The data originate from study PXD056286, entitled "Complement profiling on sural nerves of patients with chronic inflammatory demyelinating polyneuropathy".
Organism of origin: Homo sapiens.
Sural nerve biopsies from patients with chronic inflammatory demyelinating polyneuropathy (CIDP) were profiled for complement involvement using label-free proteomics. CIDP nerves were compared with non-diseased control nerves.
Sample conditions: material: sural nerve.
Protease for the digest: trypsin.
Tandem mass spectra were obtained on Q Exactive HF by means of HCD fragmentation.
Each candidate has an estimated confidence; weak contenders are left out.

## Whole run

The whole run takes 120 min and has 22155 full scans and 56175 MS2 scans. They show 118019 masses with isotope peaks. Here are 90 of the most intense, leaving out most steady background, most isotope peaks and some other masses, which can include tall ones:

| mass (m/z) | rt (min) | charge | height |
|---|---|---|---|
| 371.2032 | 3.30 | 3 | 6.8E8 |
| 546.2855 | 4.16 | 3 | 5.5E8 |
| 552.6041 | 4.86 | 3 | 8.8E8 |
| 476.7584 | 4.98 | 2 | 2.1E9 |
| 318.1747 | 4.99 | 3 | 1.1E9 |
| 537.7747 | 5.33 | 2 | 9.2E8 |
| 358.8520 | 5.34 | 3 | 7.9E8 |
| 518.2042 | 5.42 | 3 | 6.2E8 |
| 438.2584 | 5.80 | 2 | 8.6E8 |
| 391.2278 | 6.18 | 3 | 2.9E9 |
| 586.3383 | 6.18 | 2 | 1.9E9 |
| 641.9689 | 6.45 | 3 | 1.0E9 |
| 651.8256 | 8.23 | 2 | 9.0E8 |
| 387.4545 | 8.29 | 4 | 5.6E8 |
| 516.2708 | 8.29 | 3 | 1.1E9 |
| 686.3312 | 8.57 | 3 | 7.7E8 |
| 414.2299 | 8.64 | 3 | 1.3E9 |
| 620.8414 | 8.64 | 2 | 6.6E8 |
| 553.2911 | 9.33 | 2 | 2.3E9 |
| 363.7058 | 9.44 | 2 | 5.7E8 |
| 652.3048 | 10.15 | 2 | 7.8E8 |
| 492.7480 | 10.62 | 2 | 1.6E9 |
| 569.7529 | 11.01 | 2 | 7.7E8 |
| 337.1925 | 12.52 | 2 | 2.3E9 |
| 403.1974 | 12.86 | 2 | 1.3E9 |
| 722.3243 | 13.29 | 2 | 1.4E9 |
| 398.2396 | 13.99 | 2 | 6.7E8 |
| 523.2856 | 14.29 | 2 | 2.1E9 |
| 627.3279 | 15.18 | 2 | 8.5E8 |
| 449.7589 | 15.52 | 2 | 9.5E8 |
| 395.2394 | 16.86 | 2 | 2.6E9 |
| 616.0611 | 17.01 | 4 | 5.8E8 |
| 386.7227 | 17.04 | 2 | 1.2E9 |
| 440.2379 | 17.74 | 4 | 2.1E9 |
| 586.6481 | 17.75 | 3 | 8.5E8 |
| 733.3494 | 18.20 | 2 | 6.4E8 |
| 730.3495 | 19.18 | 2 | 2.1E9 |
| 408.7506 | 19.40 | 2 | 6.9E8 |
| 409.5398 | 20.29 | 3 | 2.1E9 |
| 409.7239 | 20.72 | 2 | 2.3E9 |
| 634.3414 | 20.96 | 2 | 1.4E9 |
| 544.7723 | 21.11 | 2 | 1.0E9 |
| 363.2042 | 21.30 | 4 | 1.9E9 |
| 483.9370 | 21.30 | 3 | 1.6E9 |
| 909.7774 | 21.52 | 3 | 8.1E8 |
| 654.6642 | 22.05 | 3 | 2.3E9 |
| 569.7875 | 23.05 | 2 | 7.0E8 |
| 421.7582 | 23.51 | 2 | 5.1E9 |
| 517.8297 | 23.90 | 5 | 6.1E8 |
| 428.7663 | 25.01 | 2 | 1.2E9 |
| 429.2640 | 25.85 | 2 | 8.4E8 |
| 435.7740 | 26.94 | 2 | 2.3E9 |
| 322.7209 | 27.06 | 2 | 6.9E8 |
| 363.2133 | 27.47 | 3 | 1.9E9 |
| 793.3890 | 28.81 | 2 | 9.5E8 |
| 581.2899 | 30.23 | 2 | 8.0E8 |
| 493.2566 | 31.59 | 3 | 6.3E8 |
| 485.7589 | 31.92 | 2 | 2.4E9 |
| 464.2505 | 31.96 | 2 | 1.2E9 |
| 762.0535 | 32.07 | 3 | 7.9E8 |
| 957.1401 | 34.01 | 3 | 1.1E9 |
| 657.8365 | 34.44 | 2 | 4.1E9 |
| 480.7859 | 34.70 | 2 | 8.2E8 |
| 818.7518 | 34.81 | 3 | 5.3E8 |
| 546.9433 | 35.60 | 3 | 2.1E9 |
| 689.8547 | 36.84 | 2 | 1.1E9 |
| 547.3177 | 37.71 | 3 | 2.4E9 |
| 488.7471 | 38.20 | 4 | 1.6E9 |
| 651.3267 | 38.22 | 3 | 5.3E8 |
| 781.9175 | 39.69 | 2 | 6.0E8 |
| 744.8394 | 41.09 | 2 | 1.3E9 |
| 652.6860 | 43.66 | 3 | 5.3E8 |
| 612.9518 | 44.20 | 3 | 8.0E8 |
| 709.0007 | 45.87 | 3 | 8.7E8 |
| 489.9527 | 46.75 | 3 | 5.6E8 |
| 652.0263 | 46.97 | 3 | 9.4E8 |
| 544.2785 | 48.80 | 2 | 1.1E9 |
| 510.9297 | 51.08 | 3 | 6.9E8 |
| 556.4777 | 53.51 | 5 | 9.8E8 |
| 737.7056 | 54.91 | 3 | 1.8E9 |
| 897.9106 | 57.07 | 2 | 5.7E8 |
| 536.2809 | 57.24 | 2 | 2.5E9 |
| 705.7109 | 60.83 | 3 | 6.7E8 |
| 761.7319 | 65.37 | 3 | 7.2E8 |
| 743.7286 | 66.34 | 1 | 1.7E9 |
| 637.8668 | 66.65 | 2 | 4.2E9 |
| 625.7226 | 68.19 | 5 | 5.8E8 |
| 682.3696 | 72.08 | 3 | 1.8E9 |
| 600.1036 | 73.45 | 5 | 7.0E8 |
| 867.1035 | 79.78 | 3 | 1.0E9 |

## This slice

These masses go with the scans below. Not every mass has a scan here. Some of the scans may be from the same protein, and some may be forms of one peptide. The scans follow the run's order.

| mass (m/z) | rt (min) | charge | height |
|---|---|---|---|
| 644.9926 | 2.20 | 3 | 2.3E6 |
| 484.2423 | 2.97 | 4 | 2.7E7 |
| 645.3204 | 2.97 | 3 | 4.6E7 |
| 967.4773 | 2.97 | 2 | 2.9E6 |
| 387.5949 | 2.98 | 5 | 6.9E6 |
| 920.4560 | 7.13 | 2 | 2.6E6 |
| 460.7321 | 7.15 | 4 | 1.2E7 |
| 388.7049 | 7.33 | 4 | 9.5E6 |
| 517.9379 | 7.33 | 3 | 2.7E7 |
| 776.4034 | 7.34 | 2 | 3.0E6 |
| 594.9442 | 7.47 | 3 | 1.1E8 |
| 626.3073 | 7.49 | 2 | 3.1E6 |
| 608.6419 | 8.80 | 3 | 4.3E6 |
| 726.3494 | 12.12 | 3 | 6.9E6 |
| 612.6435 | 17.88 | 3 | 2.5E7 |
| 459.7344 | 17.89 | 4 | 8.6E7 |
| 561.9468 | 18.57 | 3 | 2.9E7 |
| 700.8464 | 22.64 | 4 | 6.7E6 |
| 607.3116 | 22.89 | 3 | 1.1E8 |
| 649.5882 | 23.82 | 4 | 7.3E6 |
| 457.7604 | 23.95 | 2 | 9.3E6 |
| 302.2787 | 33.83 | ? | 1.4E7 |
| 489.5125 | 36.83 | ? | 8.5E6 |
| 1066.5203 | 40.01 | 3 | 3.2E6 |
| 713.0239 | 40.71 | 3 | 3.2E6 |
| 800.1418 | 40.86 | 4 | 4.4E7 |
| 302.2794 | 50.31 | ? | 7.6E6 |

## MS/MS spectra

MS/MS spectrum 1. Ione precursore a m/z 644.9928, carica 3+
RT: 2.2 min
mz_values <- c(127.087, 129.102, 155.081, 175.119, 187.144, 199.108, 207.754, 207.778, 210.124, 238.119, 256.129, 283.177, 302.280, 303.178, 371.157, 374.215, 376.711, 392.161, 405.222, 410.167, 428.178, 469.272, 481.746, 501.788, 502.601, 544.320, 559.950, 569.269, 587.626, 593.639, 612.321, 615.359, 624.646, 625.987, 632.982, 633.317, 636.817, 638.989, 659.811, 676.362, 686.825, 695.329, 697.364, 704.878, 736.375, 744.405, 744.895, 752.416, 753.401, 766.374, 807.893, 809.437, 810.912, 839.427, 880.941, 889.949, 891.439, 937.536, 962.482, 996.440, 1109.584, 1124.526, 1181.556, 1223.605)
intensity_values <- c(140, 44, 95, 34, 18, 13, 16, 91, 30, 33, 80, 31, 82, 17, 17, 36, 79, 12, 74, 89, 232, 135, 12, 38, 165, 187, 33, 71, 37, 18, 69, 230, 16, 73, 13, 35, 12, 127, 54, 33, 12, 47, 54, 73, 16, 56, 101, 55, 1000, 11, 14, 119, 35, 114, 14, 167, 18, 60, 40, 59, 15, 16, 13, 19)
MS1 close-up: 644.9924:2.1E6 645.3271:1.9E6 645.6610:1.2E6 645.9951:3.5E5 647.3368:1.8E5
Rank 1: GPTGDPGKNGDKGHAGLAGAR [99%]
Explained peaks: 175.119 [y1 +R], 303.178 [y3 +GA], 374.215 [y4 +A], 544.320 [y6 +GL], 615.359 [y7 +A], 752.416 [y8 +H], 376.711 [y8^2+], 809.437 [y9 +G], 405.222 [y9^2+], 937.536 [y10 +K], 469.272 [y10^2+], 1109.584 [y12 +GD], 612.321 [y13^2+ +N], 676.362 [y14^2+ +K], 704.878 [y15^2+ +G], 753.401 [y16^2+ +P], 810.912 [y17^2+ +D], 839.427 [y18^2+ +G], 559.950 [y18^3+], 889.949 [y19^2+ +T], 593.639 [y19^3+], 625.987 [y20^3+ +P], 155.081 [b2 +GP], 256.129 [b3 +T], 428.178 [b5 +GD], 996.440 [b11], 1124.526 [b12 +K], 1181.556 [b13 +G], 659.811 [b14^2+ +H], 695.329 [b15^2+ +A], 744.895 [y16-17^2+], 880.941 [y19-18^2+], 238.119 [b3-18], 410.167 [b5-18], 127.087 [a2], 638.989 [prec-18^3+], 199.108 [int(PT)], 283.177 [int(PGK)], 371.157 [int(PTGD)], 569.269 [int(PGKNGD)]

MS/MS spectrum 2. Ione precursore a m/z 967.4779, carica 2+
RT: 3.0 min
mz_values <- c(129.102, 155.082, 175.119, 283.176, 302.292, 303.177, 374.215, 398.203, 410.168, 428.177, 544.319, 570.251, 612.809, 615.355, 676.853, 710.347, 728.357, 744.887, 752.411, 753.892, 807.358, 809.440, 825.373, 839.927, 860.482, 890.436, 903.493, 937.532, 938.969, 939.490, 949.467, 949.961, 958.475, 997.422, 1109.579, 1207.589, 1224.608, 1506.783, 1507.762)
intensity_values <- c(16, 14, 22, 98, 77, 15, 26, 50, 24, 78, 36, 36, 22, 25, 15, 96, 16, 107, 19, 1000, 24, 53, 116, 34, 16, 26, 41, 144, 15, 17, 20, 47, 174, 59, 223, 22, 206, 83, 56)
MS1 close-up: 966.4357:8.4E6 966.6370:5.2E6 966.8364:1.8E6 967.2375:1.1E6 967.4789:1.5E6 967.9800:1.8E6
Compared with scan 1, the neutral mass is about 0.98 Da heavier. The peaks in common include that scan's y3, y4, y6, y7, y8, y9, y10 and y12. Shifted by that mass, divided by the ion's charge: that scan's b11 to 997.422, y13^2+ to 612.809, y14^2+ to 676.853, y16^2+ to 753.892, y19^2+ to 890.436.
Rank 1: GPTGDPGKN[Deamidated]GDKGHAGLAGAR [99%]
Explained peaks: 175.119 [y1 +R], 303.177 [y3 +GA], 374.215 [y4 +A], 544.319 [y6 +GL], 615.355 [y7 +A], 752.411 [y8 +H], 809.440 [y9 +G], 937.532 [y10 +K], 1109.579 [y12 +GD], 1224.608 [y13 +N[Deamidated]], 612.809 [y13^2+], 676.853 [y14^2+ +K], 1506.783 [y16 +PG], 753.892 [y16^2+], 890.436 [y19^2+ +TGD], 938.969 [y20^2+ +P], 155.082 [b2 +GP], 428.177 [b5 +TGD], 710.347 [b8 +PGK], 825.373 [b9 +N[Deamidated]], 997.422 [b11 +GD], 1207.589 [y13-17], 744.887 [y16-18^2+], 410.168 [b5-18], 807.358 [b9-18], 958.475 [prec-18^2+], 283.176 [int(PGK)], 398.203 [int(DPGK)], 570.251 [int(PGKN[Deamidated]GD)]

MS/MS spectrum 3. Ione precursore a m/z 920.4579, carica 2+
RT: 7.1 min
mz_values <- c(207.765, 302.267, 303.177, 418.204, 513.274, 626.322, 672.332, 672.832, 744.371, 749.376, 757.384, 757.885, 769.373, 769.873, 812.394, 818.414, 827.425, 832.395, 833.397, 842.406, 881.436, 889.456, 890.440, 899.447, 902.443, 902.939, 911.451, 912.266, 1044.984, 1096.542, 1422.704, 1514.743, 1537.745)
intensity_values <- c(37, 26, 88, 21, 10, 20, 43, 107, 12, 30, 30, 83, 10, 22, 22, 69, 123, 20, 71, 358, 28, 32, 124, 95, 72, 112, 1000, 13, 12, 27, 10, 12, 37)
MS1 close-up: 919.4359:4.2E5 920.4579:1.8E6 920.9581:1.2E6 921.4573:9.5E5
Rank 1: GEP[Oxidation]GLRGEIGNP[Oxidation]GRDGAR [35%]
Explained peaks: 303.177 [y3 +GAR], 418.204 [y4 +D], 744.371 [y7 +P[Oxidation]GR], 827.425 [y16^2+], 626.322 [b6], 812.394 [b8 +GE], 1096.542 [b11 +IGN], 1422.704 [b14 +P[Oxidation]GR], 1537.745 [b15 +D], 769.373 [b15^2+], 833.397 [b17^2+ +GA], 818.414 [y16-18^2+], 911.451 [prec-18^2+]

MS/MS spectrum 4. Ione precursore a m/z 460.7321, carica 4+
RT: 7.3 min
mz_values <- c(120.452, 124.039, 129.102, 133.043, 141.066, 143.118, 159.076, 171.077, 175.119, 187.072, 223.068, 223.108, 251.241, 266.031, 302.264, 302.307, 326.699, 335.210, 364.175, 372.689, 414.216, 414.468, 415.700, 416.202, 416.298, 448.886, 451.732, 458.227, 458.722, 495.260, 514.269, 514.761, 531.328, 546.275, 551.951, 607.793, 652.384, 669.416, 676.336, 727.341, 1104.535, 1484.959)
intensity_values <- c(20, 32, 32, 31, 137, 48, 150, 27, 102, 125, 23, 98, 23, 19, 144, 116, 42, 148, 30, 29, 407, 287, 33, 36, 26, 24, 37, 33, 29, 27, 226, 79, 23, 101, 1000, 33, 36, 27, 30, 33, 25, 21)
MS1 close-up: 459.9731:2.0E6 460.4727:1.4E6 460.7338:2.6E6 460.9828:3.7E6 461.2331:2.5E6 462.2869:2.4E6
Rank 1: GEP[Oxidation]GLRGEIGNP[Oxidation]GRDGAR [35%]
Explained peaks: 175.119 [y1 +R], 372.689 [y7^2+], 458.227 [y9^2+ +GN], 514.761 [y10^2+ +I], 607.793 [y12^2+ +GE], 495.260 [y14^3+ +LR], 514.269 [y15^3+ +G], 551.951 [y16^3+ +P[Oxidation]], 414.216 [y16^4+], 187.072 [b2 +GE], 727.341 [y7-17], 364.175 [y7-17^2+], 159.076 [a2], 171.077 [int(P[Oxidation]G)], 414.468 [y16^4+ iso1]

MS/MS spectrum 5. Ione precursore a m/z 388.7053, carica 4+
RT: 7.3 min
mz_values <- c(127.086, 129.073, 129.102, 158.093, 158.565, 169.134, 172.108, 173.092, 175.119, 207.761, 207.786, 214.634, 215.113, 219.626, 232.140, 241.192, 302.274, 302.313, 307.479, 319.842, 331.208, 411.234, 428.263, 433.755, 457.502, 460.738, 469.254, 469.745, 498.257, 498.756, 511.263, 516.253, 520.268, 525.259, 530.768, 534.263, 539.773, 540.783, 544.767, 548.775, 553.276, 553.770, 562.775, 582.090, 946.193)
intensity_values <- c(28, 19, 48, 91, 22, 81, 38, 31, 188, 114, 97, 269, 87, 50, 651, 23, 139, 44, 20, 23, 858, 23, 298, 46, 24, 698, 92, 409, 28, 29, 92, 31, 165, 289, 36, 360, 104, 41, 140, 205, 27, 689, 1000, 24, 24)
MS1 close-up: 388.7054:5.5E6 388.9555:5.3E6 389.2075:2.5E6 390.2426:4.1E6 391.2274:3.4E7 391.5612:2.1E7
Rank 1: EGLRGPRGDQ[Deamidated]GPVGR [99%]
Explained peaks: 175.119 [y1 +R], 232.140 [y2 +G], 331.208 [y3 +V], 428.263 [y4 +P], 214.634 [y4^2+], 520.268 [y10^2+], 548.775 [y11^2+ +G], 469.745 [b9^2+], 534.263 [b10^2+ +Q[Deamidated]], 562.775 [b11^2+ +G], 158.093 [y1-17], 215.113 [y2-17], 411.234 [y4-17], 511.263 [y10-18^2+], 539.773 [y11-18^2+], 219.626 [b4-18^2+], 460.738 [b9-18^2+], 525.259 [b10-18^2+], 553.770 [b11-18^2+]

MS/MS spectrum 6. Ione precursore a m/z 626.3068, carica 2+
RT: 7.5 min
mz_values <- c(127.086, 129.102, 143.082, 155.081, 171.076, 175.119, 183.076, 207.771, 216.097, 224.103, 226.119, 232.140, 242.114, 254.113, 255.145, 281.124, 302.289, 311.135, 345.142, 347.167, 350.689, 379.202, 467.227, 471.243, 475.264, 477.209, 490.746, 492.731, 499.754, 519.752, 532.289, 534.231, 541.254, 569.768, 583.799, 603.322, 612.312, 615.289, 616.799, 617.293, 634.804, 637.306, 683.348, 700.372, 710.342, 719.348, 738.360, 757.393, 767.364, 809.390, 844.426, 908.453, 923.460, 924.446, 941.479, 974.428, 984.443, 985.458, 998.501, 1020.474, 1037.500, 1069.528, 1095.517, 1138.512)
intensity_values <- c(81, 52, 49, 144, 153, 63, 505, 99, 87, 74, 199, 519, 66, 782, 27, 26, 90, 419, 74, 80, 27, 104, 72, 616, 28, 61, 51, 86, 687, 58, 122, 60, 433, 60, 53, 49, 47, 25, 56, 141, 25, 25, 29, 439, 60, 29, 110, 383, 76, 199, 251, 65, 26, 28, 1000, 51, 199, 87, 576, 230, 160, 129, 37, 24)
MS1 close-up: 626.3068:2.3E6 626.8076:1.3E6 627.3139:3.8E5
Rank 1: [Formyl]-GPAGPSGPAGKDGR [90%]
Explained peaks: 175.119 [y1 +R], 232.140 [y2 +G], 347.167 [y3 +D], 475.264 [y4 +K], 532.289 [y5 +G], 603.322 [y6 +A], 700.372 [y7 +P], 350.689 [y7^2+], 757.393 [y8 +G], 379.202 [y8^2+], 844.426 [y9 +S], 941.479 [y10 +P], 471.243 [y10^2+], 998.501 [y11 +G], 499.754 [y11^2+], 583.799 [y13^2+ +PA], 183.076 [b2 +[Formyl]-GP], 254.113 [b3 +A], 311.135 [b4 +G], 1020.474 [b12], 683.348 [y7-17], 924.446 [y10-17], 490.746 [y11-18^2+], 477.209 [b6-18], 534.231 [b7-18], 155.081 [a2], 226.119 [a3], 224.103 [int(GPS-18)], 242.114 [int(GPS)], 467.227 [int(PAGPSG)]

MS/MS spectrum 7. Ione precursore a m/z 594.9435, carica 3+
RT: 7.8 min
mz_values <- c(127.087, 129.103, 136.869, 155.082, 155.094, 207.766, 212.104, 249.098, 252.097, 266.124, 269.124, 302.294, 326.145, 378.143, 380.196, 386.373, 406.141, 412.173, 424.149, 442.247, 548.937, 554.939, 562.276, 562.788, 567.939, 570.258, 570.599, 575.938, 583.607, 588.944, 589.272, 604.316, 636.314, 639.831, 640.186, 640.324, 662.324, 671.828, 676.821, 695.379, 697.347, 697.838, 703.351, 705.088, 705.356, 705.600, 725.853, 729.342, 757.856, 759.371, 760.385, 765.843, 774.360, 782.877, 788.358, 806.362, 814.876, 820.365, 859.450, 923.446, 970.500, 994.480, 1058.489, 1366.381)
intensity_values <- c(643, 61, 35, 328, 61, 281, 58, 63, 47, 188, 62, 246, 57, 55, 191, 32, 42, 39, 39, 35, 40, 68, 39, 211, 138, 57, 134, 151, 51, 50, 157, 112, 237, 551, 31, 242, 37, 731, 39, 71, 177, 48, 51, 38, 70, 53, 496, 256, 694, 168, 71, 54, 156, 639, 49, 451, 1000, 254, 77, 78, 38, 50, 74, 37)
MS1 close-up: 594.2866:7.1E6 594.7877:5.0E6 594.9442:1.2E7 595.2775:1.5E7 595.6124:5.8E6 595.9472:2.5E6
Rank 1: GPNGDAGRP[Oxidation]GEP[Oxidation]GLM[Oxidation]GPR [25%]; or GPNGDAGRP[Oxidation]GEPGLM[Oxidation]GP[Oxidation]R [10%]
Same sequence; the site is what is uncertain.
Explained peaks (first sequence): 759.371 [y7], 380.196 [y7^2+], 1058.489 [y10 +P[Oxidation]GE], 636.314 [y12^2+ +GR], 671.828 [y13^2+ +A], 729.342 [y14^2+ +D], 757.856 [y15^2+ +G], 814.876 [y16^2+ +N], 575.938 [y17^3+ +P], 155.082 [b2 +GP], 269.124 [b3 +N], 326.145 [b4 +G], 695.379 [y7-64], 639.831 [y13-64^2+], 697.347 [y14-64^2+], 725.853 [y15-64^2+], 782.877 [y16-64^2+], 806.362 [y16-17^2+], 252.097 [b3-17], 424.149 [b5-17], 820.365 [b9-18], 127.087 [a2], 588.944 [prec-18^3+], 589.272 [prec-17^3+], 212.104 [int(PN)]

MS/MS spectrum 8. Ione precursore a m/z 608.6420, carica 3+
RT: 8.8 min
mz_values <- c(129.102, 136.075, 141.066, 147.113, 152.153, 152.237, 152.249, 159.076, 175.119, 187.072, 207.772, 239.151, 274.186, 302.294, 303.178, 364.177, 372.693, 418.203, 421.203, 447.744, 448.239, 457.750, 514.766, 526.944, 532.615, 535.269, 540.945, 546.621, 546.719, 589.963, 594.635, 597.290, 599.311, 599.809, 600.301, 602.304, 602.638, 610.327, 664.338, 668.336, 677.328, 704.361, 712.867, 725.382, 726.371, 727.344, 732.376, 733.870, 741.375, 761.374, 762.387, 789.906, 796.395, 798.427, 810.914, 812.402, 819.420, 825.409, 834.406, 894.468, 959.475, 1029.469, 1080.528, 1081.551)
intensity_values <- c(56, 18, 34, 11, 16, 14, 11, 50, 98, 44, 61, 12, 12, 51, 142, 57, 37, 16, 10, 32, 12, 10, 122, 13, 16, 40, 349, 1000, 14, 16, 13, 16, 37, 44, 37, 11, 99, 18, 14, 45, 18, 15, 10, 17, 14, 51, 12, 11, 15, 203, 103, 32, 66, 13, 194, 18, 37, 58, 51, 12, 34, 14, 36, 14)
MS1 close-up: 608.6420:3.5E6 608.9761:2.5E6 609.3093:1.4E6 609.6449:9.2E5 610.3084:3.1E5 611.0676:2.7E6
Rank 1: GEPGLRGEIGNP[Oxidation]GRDGAR [40%]
Explained peaks: 175.119 [y1 +R], 303.178 [y3 +GA], 418.203 [y4 +D], 372.693 [y7^2+ +P[Oxidation]GR], 514.766 [y10^2+ +IGN], 819.420 [y16^2+], 546.621 [y16^3+], 187.072 [b2 +GE], 610.327 [b6], 796.395 [b8 +GE], 1080.528 [b11 +IGN], 597.290 [b12^2+ +P[Oxidation]], 761.374 [b15^2+ +GRD], 825.409 [b17^2+ +GA], 726.371 [y7-18], 727.344 [y7-17], 364.177 [y7-17^2+], 421.203 [y8-17^2+], 677.328 [y13-17^2+], 733.870 [y14-17^2+], 762.387 [y15-17^2+], 810.914 [y16-17^2+], 159.076 [a2], 602.638 [prec-18^3+]

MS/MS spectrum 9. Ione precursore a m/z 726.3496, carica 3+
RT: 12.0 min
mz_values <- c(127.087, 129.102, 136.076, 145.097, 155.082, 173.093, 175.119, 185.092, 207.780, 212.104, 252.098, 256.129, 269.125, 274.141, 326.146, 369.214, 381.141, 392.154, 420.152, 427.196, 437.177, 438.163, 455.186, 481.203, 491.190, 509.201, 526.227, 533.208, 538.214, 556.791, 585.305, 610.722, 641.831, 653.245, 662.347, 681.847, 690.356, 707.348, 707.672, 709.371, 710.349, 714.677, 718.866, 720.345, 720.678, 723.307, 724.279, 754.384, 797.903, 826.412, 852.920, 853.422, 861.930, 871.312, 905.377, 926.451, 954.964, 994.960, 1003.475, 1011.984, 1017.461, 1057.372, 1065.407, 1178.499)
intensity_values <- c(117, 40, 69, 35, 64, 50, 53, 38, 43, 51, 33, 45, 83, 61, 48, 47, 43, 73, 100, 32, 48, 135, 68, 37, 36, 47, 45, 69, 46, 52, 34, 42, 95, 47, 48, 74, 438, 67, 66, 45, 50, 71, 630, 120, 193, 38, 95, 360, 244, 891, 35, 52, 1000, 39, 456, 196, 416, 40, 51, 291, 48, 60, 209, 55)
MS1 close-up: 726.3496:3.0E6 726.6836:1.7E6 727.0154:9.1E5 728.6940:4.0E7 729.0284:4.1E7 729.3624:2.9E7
Rank 1: GPNGEAGSAGPP[Oxidation]GPP[Oxidation]GLRGSP[Oxidation]GSR [65%]
Explained peaks: 175.119 [y1 +R], 556.791 [y11^2+], 585.305 [y12^2+ +G], 641.831 [y13^2+ +P[Oxidation]], 690.356 [y14^2+ +P], 718.866 [y15^2+ +G], 754.384 [y16^2+ +A], 797.903 [y17^2+ +S], 826.412 [y18^2+ +G], 861.930 [y19^2+ +A], 926.451 [y20^2+ +E], 954.964 [y21^2+ +G], 1011.984 [y22^2+ +N], 155.082 [b2 +GP], 269.125 [b3 +N], 326.146 [b4 +G], 455.186 [b5 +E], 526.227 [b6 +A], 681.847 [y14-17^2+], 710.349 [y15-17^2+], 852.920 [y19-18^2+], 853.422 [y19-17^2+], 1003.475 [y22-17^2+], 252.098 [b3-17], 437.177 [b5-18], 438.163 [b5-17], 509.201 [b6-17], 723.307 [b9-18], 127.087 [a2], 427.196 [a5], 720.345 [prec-18^3+], 720.678 [prec-17^3+], 212.104 [int(PN)]

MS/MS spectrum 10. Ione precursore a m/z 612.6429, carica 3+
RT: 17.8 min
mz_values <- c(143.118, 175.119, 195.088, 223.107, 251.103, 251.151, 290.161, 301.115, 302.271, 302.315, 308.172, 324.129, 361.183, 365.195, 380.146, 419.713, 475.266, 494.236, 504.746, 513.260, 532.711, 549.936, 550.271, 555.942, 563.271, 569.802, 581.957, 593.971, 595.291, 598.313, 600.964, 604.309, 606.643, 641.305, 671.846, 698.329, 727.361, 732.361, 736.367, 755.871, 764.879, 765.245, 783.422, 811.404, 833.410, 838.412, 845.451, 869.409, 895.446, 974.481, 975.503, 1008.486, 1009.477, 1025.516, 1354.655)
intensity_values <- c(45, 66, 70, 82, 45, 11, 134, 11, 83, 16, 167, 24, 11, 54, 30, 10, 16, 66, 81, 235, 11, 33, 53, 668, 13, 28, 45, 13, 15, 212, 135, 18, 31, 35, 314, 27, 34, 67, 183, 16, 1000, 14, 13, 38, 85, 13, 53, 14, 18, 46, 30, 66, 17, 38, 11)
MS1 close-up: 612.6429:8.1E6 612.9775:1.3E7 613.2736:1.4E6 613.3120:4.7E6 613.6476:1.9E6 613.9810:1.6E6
Rank 1: GLHGEFGLP[Oxidation]GP[Oxidation]AGPRGER [35%]; or GLHGEFGLP[Oxidation]GPAGP[Oxidation]RGER [35%]
Same sequence; the site is what is uncertain.
Explained peaks (first sequence): 175.119 [y1 +R], 361.183 [y3 +GE], 1025.516 [y10], 513.260 [y10^2+], 569.802 [y11^2+ +L], 598.313 [y12^2+ +G], 671.846 [y13^2+ +F], 736.367 [y14^2+ +E], 764.879 [y15^2+ +G], 833.410 [y16^2+ +H], 555.942 [y16^3+], 308.172 [b3 +GLH], 365.195 [b4 +G], 494.236 [b5 +E], 641.305 [b6 +F], 698.329 [b7 +G], 811.404 [b8 +L], 838.412 [y8-17], 419.713 [y8-17^2+], 895.446 [y9-17], 1008.486 [y10-17], 504.746 [y10-17^2+], 727.361 [y14-18^2+], 755.871 [y15-18^2+], 290.161 [b3-18], 143.118 [a2], 606.643 [prec-18^3+], 195.088 [int(HG)], 251.151 [int(LH)], 324.129 [int(HGE)]

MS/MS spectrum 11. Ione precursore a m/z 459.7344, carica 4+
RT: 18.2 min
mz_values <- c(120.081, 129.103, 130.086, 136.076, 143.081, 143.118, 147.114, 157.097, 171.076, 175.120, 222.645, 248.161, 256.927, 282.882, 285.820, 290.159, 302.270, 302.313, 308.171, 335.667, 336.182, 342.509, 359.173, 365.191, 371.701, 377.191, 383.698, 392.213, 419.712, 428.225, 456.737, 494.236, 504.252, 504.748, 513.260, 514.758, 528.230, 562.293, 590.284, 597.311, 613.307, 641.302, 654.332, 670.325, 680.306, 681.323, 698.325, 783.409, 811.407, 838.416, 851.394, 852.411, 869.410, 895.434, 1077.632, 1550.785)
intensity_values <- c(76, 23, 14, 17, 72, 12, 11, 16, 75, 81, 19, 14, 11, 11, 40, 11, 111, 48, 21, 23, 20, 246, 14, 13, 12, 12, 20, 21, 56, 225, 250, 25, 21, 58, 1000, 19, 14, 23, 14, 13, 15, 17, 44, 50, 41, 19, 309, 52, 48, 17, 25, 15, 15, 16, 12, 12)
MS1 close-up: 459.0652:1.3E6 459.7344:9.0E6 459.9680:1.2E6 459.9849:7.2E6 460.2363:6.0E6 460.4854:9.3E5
Rank 1: GLHGEFGLP[Oxidation]GP[Oxidation]AGPRGER [90%]
Explained peaks: 175.120 [y1 +R], 336.182 [y6^2+], 371.701 [y7^2+ +A], 428.225 [y8^2+ +P[Oxidation]], 285.820 [y8^3+], 456.737 [y9^2+ +G], 513.260 [y10^2+ +P[Oxidation]], 342.509 [y10^3+], 308.171 [b3 +GLH], 365.191 [b4 +G], 494.236 [b5 +E], 641.302 [b6 +F], 698.325 [b7 +G], 811.407 [b8 +L], 597.311 [y5-17], 654.332 [y6-17], 838.416 [y8-17], 419.712 [y8-17^2+], 895.434 [y9-17], 504.252 [y10-18^2+], 504.748 [y10-17^2+], 290.159 [b3-18], 680.306 [b7-18], 143.118 [a2], 613.307 [a6], 143.081 [int(P[Oxidation]G-28)], 171.076 [int(P[Oxidation]G)], 120.081 [immonium F]

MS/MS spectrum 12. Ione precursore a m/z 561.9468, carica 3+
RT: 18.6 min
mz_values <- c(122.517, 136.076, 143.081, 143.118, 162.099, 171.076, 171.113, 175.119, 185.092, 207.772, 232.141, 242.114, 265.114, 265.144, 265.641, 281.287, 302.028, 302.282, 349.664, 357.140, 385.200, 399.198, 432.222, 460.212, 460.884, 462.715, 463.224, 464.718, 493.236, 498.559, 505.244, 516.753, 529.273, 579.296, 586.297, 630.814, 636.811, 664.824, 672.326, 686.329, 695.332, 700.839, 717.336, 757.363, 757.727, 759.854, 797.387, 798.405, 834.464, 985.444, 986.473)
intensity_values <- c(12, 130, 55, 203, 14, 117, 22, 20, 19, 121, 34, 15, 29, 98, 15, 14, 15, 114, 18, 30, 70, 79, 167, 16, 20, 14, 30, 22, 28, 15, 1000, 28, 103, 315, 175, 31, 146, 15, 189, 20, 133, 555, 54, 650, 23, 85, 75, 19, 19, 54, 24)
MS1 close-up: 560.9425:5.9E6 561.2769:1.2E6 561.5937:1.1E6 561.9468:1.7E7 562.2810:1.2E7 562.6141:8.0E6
Rank 1: GLP[Oxidation]GADGRAGVMGPP[Oxidation]GSR [75%]
Explained peaks: 175.119 [y1 +R], 432.222 [y4 +P[Oxidation]GS], 529.273 [y5 +P], 586.297 [y6 +G], 717.336 [y7 +M], 579.296 [y12^2+], 636.811 [y13^2+ +D], 672.326 [y14^2+ +A], 700.839 [y15^2+ +G], 757.363 [y16^2+ +P[Oxidation]], 505.244 [y16^3+], 171.113 [b2 +GL], 143.118 [a2], 143.081 [int(P[Oxidation]G-28)], 171.076 [int(P[Oxidation]G)], 242.114 [int(P[Oxidation]GA)], 357.140 [int(P[Oxidation]GAD)]

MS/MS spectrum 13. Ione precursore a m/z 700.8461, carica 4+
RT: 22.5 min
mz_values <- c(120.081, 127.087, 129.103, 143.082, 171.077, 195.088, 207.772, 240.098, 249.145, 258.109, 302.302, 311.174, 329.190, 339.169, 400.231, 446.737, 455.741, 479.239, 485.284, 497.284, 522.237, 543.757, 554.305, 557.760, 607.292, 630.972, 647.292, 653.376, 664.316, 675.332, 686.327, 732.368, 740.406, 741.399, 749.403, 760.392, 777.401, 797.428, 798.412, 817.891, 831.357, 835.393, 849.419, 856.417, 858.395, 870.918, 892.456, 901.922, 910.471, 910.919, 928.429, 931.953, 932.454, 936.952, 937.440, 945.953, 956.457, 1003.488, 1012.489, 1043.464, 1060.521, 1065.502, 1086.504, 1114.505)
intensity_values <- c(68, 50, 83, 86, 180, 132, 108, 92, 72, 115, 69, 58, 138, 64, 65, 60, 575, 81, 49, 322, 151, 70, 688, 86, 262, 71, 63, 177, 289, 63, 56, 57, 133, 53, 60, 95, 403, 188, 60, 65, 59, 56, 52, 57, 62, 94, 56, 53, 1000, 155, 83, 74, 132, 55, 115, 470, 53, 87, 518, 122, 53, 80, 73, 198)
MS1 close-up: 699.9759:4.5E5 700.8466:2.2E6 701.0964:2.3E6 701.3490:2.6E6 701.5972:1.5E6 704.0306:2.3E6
Rank 1: GHNGLQGLP[Oxidation]GIAGHHGDQGAP[Oxidation]GSVGPAGPR [70%]
Explained peaks: 329.190 [y3 +GPR], 400.231 [y4 +A], 497.284 [y5 +P], 249.145 [y5^2+], 554.305 [y6 +G], 653.376 [y7 +V], 740.406 [y8 +S], 797.428 [y9 +G], 910.471 [y10 +P[Oxidation]], 455.741 [y10^2+], 835.393 [y18^2+], 870.918 [y19^2+ +A], 1012.489 [y22^2+ +P[Oxidation]GI], 675.332 [y22^3+], 195.088 [b2 +GH], 479.239 [b5 +NGL], 607.292 [b6 +Q], 664.316 [b7 +G], 777.401 [b8 +L], 817.891 [b17^2+], 945.953 [b20^2+ +QGA], 630.972 [b20^3+], 892.456 [y10-18], 446.737 [y10-18^2+], 1003.488 [y22-18^2+], 1060.521 [y23-17^2+], 647.292 [b7-17], 901.922 [b19-17^2+], 936.952 [b20-18^2+], 937.440 [b20-17^2+], 1065.502 [b23-18^2+], 749.403 [a8], 143.082 [int(P[Oxidation]G-28)], 171.077 [int(P[Oxidation]G)], 240.098 [int(P[Oxidation]GS-18)], 258.109 [int(P[Oxidation]GS)]

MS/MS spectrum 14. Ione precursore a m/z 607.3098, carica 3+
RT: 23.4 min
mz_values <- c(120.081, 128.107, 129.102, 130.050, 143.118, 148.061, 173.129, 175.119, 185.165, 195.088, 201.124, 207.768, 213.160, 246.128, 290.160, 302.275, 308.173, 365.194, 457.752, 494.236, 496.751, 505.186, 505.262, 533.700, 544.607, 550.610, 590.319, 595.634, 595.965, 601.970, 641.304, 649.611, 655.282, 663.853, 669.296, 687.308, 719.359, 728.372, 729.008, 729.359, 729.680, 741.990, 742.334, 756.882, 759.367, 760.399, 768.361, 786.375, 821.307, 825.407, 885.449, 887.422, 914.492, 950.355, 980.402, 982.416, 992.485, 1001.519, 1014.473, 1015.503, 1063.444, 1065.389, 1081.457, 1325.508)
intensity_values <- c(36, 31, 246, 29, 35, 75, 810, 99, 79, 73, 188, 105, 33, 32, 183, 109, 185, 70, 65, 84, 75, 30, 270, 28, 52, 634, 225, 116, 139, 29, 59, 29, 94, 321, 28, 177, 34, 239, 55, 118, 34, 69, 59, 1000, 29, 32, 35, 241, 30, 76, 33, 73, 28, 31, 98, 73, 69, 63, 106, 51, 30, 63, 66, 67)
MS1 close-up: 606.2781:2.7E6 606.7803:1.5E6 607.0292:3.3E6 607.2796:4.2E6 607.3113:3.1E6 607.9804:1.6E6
Rank 1: GLHGEFGLP[Oxidation]GPAGPRGER [35%]
Explained peaks: 175.119 [y1 +R], 505.262 [y10^2+], 590.319 [y12^2+ +GL], 663.853 [y13^2+ +F], 728.372 [y14^2+ +E], 756.882 [y15^2+ +G], 825.407 [y16^2+ +H], 550.610 [y16^3+], 308.173 [b3 +GLH], 365.194 [b4 +G], 494.236 [b5 +E], 641.304 [b6 +F], 992.485 [y10-17], 496.751 [y10-17^2+], 290.160 [b3-18], 143.118 [a2], 120.081 [immonium F]

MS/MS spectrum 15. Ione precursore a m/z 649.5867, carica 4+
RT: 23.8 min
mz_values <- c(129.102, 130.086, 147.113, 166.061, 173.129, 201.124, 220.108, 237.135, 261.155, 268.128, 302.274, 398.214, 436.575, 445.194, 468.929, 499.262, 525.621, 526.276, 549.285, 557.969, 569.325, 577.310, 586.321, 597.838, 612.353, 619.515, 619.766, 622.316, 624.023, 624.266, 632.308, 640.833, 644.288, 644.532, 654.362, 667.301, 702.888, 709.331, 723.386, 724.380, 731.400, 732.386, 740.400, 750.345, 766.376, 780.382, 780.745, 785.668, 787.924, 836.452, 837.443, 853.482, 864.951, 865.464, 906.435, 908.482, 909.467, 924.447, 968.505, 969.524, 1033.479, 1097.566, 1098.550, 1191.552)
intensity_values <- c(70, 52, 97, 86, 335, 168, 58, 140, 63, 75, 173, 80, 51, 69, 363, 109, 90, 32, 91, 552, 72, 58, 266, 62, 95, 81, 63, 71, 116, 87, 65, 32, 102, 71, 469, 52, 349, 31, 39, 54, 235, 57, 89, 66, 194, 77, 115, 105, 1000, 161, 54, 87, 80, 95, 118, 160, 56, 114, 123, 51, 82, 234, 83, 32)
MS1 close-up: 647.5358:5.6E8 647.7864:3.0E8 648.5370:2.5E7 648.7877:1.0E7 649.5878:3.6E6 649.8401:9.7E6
Rank 1: TGPP[Oxidation]GPSGISGPP[Oxidation]GPP[Oxidation]GPAGKEGLRGPR [35%]
Explained peaks: 569.325 [y11^2+], 597.838 [y12^2+ +G], 654.362 [y13^2+ +P[Oxidation]], 436.575 [y13^3+], 702.888 [y14^2+ +P], 468.929 [y14^3+], 731.400 [y15^2+ +G], 787.924 [y16^2+ +P[Oxidation]], 525.621 [y16^3+], 836.452 [y17^2+ +P], 557.969 [y17^3+], 864.951 [y18^2+ +G], 908.482 [y19^2+ +S], 780.745 [y25^3+], 667.301 [b8], 780.382 [b9 +I], 924.447 [b11 +SG], 1191.552 [b14 +PP[Oxidation]G], 906.435 [b21^2+], 173.129 [int(IS-28)], 201.124 [int(IS)], 268.128 [int(GPP[Oxidation])]

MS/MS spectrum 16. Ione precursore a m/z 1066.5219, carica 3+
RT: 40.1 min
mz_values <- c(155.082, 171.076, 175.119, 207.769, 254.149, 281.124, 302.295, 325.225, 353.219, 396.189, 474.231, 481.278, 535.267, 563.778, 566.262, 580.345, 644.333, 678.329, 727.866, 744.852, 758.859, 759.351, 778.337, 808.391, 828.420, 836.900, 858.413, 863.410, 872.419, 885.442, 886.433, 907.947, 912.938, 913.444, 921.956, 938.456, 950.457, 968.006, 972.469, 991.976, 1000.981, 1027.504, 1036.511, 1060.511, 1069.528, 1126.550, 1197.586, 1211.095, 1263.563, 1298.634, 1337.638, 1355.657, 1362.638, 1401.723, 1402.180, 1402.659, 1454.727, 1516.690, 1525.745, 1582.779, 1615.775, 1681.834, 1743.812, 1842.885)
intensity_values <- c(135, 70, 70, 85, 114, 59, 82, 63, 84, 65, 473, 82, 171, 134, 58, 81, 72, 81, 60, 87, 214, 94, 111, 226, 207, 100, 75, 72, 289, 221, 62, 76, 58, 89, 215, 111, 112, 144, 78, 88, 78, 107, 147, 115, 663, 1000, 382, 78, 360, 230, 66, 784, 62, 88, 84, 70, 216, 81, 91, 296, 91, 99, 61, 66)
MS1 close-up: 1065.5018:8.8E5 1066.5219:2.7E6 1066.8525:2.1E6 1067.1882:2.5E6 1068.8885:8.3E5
Rank 1: GPSGPP[Oxidation]GPDGNKGEPGVVGAVGTAGPSGPSGLP[Oxidation]GER [70%]
Explained peaks: 175.119 [y1 +R], 474.231 [y4 +P[Oxidation]GE], 644.333 [y6 +GL], 828.420 [y8 +PS], 885.442 [y9 +G], 972.469 [y10 +S], 1069.528 [y11 +P], 535.267 [y11^2+], 1126.550 [y12 +G], 563.778 [y12^2+], 1197.586 [y13 +A], 1298.634 [y14 +T], 1355.657 [y15 +G], 678.329 [y15^2+], 1454.727 [y16 +V], 727.866 [y16^2+], 1525.745 [y17 +A], 1582.779 [y18 +G], 1681.834 [y19 +V], 968.006 [y22^2+ +PGV], 155.082 [b2 +GP], 396.189 [b5 +SGP], 566.262 [b7 +P[Oxidation]G], 778.337 [b9 +PD], 1263.563 [b14], 1516.690 [b17 +PGV], 758.859 [b17^2+], 1615.775 [b18 +V], 808.391 [b18^2+], 836.900 [b19^2+ +G], 1743.812 [b20 +A], 872.419 [b20^2+], 1842.885 [b21 +V], 921.956 [b21^2+], 950.457 [b22^2+ +G], 1000.981 [b23^2+ +T], 1036.511 [b24^2+ +A], 1337.638 [y15-18], 281.124 [b4-18], 863.410 [b20-18^2+], 912.938 [b21-18^2+], 913.444 [b21-17^2+], 991.976 [b23-18^2+], 1027.504 [b24-18^2+], 1060.511 [prec-18^3+], 171.076 [int(P[Oxidation]G)], 254.149 [int(PGV)], 353.219 [int(PGVV)], 481.278 [int(PGVVGA)]

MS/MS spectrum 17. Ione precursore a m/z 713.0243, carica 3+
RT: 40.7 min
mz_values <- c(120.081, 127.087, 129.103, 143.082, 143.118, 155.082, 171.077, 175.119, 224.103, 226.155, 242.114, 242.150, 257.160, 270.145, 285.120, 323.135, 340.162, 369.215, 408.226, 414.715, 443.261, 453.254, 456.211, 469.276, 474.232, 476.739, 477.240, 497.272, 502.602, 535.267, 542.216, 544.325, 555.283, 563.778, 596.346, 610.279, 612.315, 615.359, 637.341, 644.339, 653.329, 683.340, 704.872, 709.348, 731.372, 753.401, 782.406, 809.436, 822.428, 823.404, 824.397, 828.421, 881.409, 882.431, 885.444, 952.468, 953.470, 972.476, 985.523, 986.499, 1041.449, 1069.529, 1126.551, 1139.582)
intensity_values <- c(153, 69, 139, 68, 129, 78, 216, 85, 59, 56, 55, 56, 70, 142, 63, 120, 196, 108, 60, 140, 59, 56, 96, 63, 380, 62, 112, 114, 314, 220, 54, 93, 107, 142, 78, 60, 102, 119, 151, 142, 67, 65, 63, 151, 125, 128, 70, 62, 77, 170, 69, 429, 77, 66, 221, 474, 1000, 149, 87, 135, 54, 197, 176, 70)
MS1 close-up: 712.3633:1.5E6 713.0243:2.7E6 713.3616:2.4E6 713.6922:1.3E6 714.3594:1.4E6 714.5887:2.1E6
Rank 1: GEP[Oxidation]GVVGAVGTAGPSGPSGLP[Oxidation]GER [65%]
Explained peaks: 175.119 [y1 +R], 474.232 [y4 +P[Oxidation]GE], 644.339 [y6 +GL], 731.372 [y7 +S], 828.421 [y8 +P], 414.715 [y8^2+], 885.444 [y9 +G], 972.476 [y10 +S], 1069.529 [y11 +P], 535.267 [y11^2+], 1126.551 [y12 +G], 563.778 [y12^2+], 456.211 [b5], 555.283 [b6 +V], 683.340 [b8 +GA], 782.406 [b9 +V], 224.103 [int(GPS-18)], 242.114 [int(GPS)], 270.145 [int(P[Oxidation]GV)], 369.215 [int(P[Oxidation]GVV)], 497.272 [int(P[Oxidation]GVVGA)]

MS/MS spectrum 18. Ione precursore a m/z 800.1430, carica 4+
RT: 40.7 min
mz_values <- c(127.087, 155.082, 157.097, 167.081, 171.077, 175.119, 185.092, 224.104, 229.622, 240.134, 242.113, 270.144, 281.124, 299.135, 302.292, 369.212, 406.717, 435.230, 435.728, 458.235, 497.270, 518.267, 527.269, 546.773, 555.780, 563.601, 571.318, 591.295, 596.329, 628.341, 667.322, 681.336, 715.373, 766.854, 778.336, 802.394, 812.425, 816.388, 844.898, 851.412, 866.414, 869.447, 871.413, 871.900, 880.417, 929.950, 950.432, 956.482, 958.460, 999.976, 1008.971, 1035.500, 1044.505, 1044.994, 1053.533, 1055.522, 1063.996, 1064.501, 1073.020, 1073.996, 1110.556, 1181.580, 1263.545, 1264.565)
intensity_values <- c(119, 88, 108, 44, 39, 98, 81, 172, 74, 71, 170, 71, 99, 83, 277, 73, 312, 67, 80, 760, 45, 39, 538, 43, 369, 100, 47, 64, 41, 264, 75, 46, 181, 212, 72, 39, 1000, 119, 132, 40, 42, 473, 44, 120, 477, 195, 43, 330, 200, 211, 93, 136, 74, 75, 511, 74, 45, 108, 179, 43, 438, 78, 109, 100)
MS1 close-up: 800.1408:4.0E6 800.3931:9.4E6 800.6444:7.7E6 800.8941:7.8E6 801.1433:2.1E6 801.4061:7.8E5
Rank 1: GPSGPP[Oxidation]GPDGNKGEP[Oxidation]GVVGAVGTAGPSGPSGLPGER [65%]
Explained peaks: 175.119 [y1 +R], 458.235 [y4 +PGE], 229.622 [y4^2+], 571.318 [y5 +L], 628.341 [y6 +G], 715.373 [y7 +S], 812.425 [y8 +P], 406.717 [y8^2+], 869.447 [y9 +G], 435.230 [y9^2+], 956.482 [y10 +S], 1053.533 [y11 +P], 527.269 [y11^2+], 1110.556 [y12 +G], 555.780 [y12^2+], 1181.580 [y13 +A], 591.295 [y13^2+], 155.082 [b2 +GP], 242.113 [b3 +S], 299.135 [b4 +G], 778.336 [b9], 766.854 [b17^2+], 816.388 [b18^2+ +V], 844.898 [b19^2+ +G], 880.417 [b20^2+ +A], 929.950 [b21^2+ +V], 958.460 [b22^2+ +G], 1044.505 [b24^2+ +TA], 1073.020 [b25^2+ +G], 518.267 [y11-18^2+], 546.773 [y12-18^2+], 224.104 [b3-18], 281.124 [b4-18], 871.413 [b20-18^2+], 871.900 [b20-17^2+], 999.976 [b23-18^2+], 1035.500 [b24-18^2+], 1064.501 [b25-17^2+], 127.087 [a2], 157.097 [int(GV)], 167.081 [int(PS-18)], 171.077 [int(P[Oxidation]G)], 185.092 [int(PS)], 270.144 [int(P[Oxidation]GV)], 369.212 [int(P[Oxidation]GVV)], 497.270 [int(P[Oxidation]GVVGA)]

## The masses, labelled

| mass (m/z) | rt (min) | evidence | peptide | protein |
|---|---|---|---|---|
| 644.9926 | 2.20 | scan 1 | GPTGDPGKNGDKGHAGLAGAR | COL1A2 |
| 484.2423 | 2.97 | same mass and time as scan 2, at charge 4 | GPTGDPGKN[Deamidated]GDKGHAGLAGAR | COL1A2 |
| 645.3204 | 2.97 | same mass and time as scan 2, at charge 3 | GPTGDPGKN[Deamidated]GDKGHAGLAGAR | COL1A2 |
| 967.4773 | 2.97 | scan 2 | GPTGDPGKN[Deamidated]GDKGHAGLAGAR | COL1A2 |
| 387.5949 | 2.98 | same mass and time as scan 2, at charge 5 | GPTGDPGKN[Deamidated]GDKGHAGLAGAR | COL1A2 |
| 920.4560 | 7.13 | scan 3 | GEP[Oxidation]GLRGEIGNP[Oxidation]GRDGAR (only a guess) | COL1A2, if the peptide is right |
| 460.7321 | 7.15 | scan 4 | GEP[Oxidation]GLRGEIGNP[Oxidation]GRDGAR (only a guess) | COL1A2, if the peptide is right |
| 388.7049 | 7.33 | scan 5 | EGLRGPRGDQ[Deamidated]GPVGR | COL1A2 |
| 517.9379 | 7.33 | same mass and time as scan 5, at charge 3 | EGLRGPRGDQ[Deamidated]GPVGR | COL1A2 |
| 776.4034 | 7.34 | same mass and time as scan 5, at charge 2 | EGLRGPRGDQ[Deamidated]GPVGR | COL1A2 |
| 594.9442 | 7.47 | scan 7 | GPNGDAGRP[Oxidation]GEP[Oxidation]GLM[Oxidation]GPR (only a guess) | COL1A2, if the peptide is right |
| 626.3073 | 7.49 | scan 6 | [Formyl]-GPAGPSGPAGKDGR | COL1A2 |
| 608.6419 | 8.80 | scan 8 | GEPGLRGEIGNP[Oxidation]GRDGAR (only a guess) | COL1A2, if the peptide is right |
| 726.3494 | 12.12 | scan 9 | GPNGEAGSAGPP[Oxidation]GPP[Oxidation]GLRGSP[Oxidation]GSR (uncertain) | COL1A2, if the peptide is right |
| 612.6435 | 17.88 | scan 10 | GLHGEFGLP[Oxidation]GP[Oxidation]AGPRGER (only a guess) | COL1A2, if the peptide is right |
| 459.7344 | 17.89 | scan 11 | GLHGEFGLP[Oxidation]GP[Oxidation]AGPRGER | COL1A2 |
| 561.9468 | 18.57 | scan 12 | GLP[Oxidation]GADGRAGVMGPP[Oxidation]GSR (uncertain) | COL1A2, if the peptide is right |
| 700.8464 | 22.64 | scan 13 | GHNGLQGLP[Oxidation]GIAGHHGDQGAP[Oxidation]GSVGPAGPR (uncertain) | COL1A2, if the peptide is right |
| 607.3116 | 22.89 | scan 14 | GLHGEFGLP[Oxidation]GPAGPRGER (only a guess) | COL1A2, if the peptide is right |
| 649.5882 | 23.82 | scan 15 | TGPP[Oxidation]GPSGISGPP[Oxidation]GPP[Oxidation]GPAGKEGLRGPR (only a guess) | COL1A2, if the peptide is right |
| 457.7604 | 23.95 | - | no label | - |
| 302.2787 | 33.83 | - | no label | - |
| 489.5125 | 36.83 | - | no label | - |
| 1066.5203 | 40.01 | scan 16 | GPSGPP[Oxidation]GPDGNKGEPGVVGAVGTAGPSGPSGLP[Oxidation]GER (uncertain) | COL1A2, if the peptide is right |
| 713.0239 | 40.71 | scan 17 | GEP[Oxidation]GVVGAVGTAGPSGPSGLP[Oxidation]GER (uncertain) | COL1A2, if the peptide is right |
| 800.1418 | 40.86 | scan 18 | GPSGPP[Oxidation]GPDGNKGEP[Oxidation]GVVGAVGTAGPSGPSGLPGER (uncertain) | COL1A2, if the peptide is right |
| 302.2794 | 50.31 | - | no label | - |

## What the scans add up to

- Scans 1, 2, 5, 6 and 11: 4 peptides of Collagen alpha-2(I) chain (COL1A2, P08123). These scans cover residues 499-519, 574-591, 816-830 and 1054-1067 of its 1366 residues. Scans 3, 4, 7, 8, 9, 10, 12, 13, 14, 15, 16, 17 and 18 may belong here too.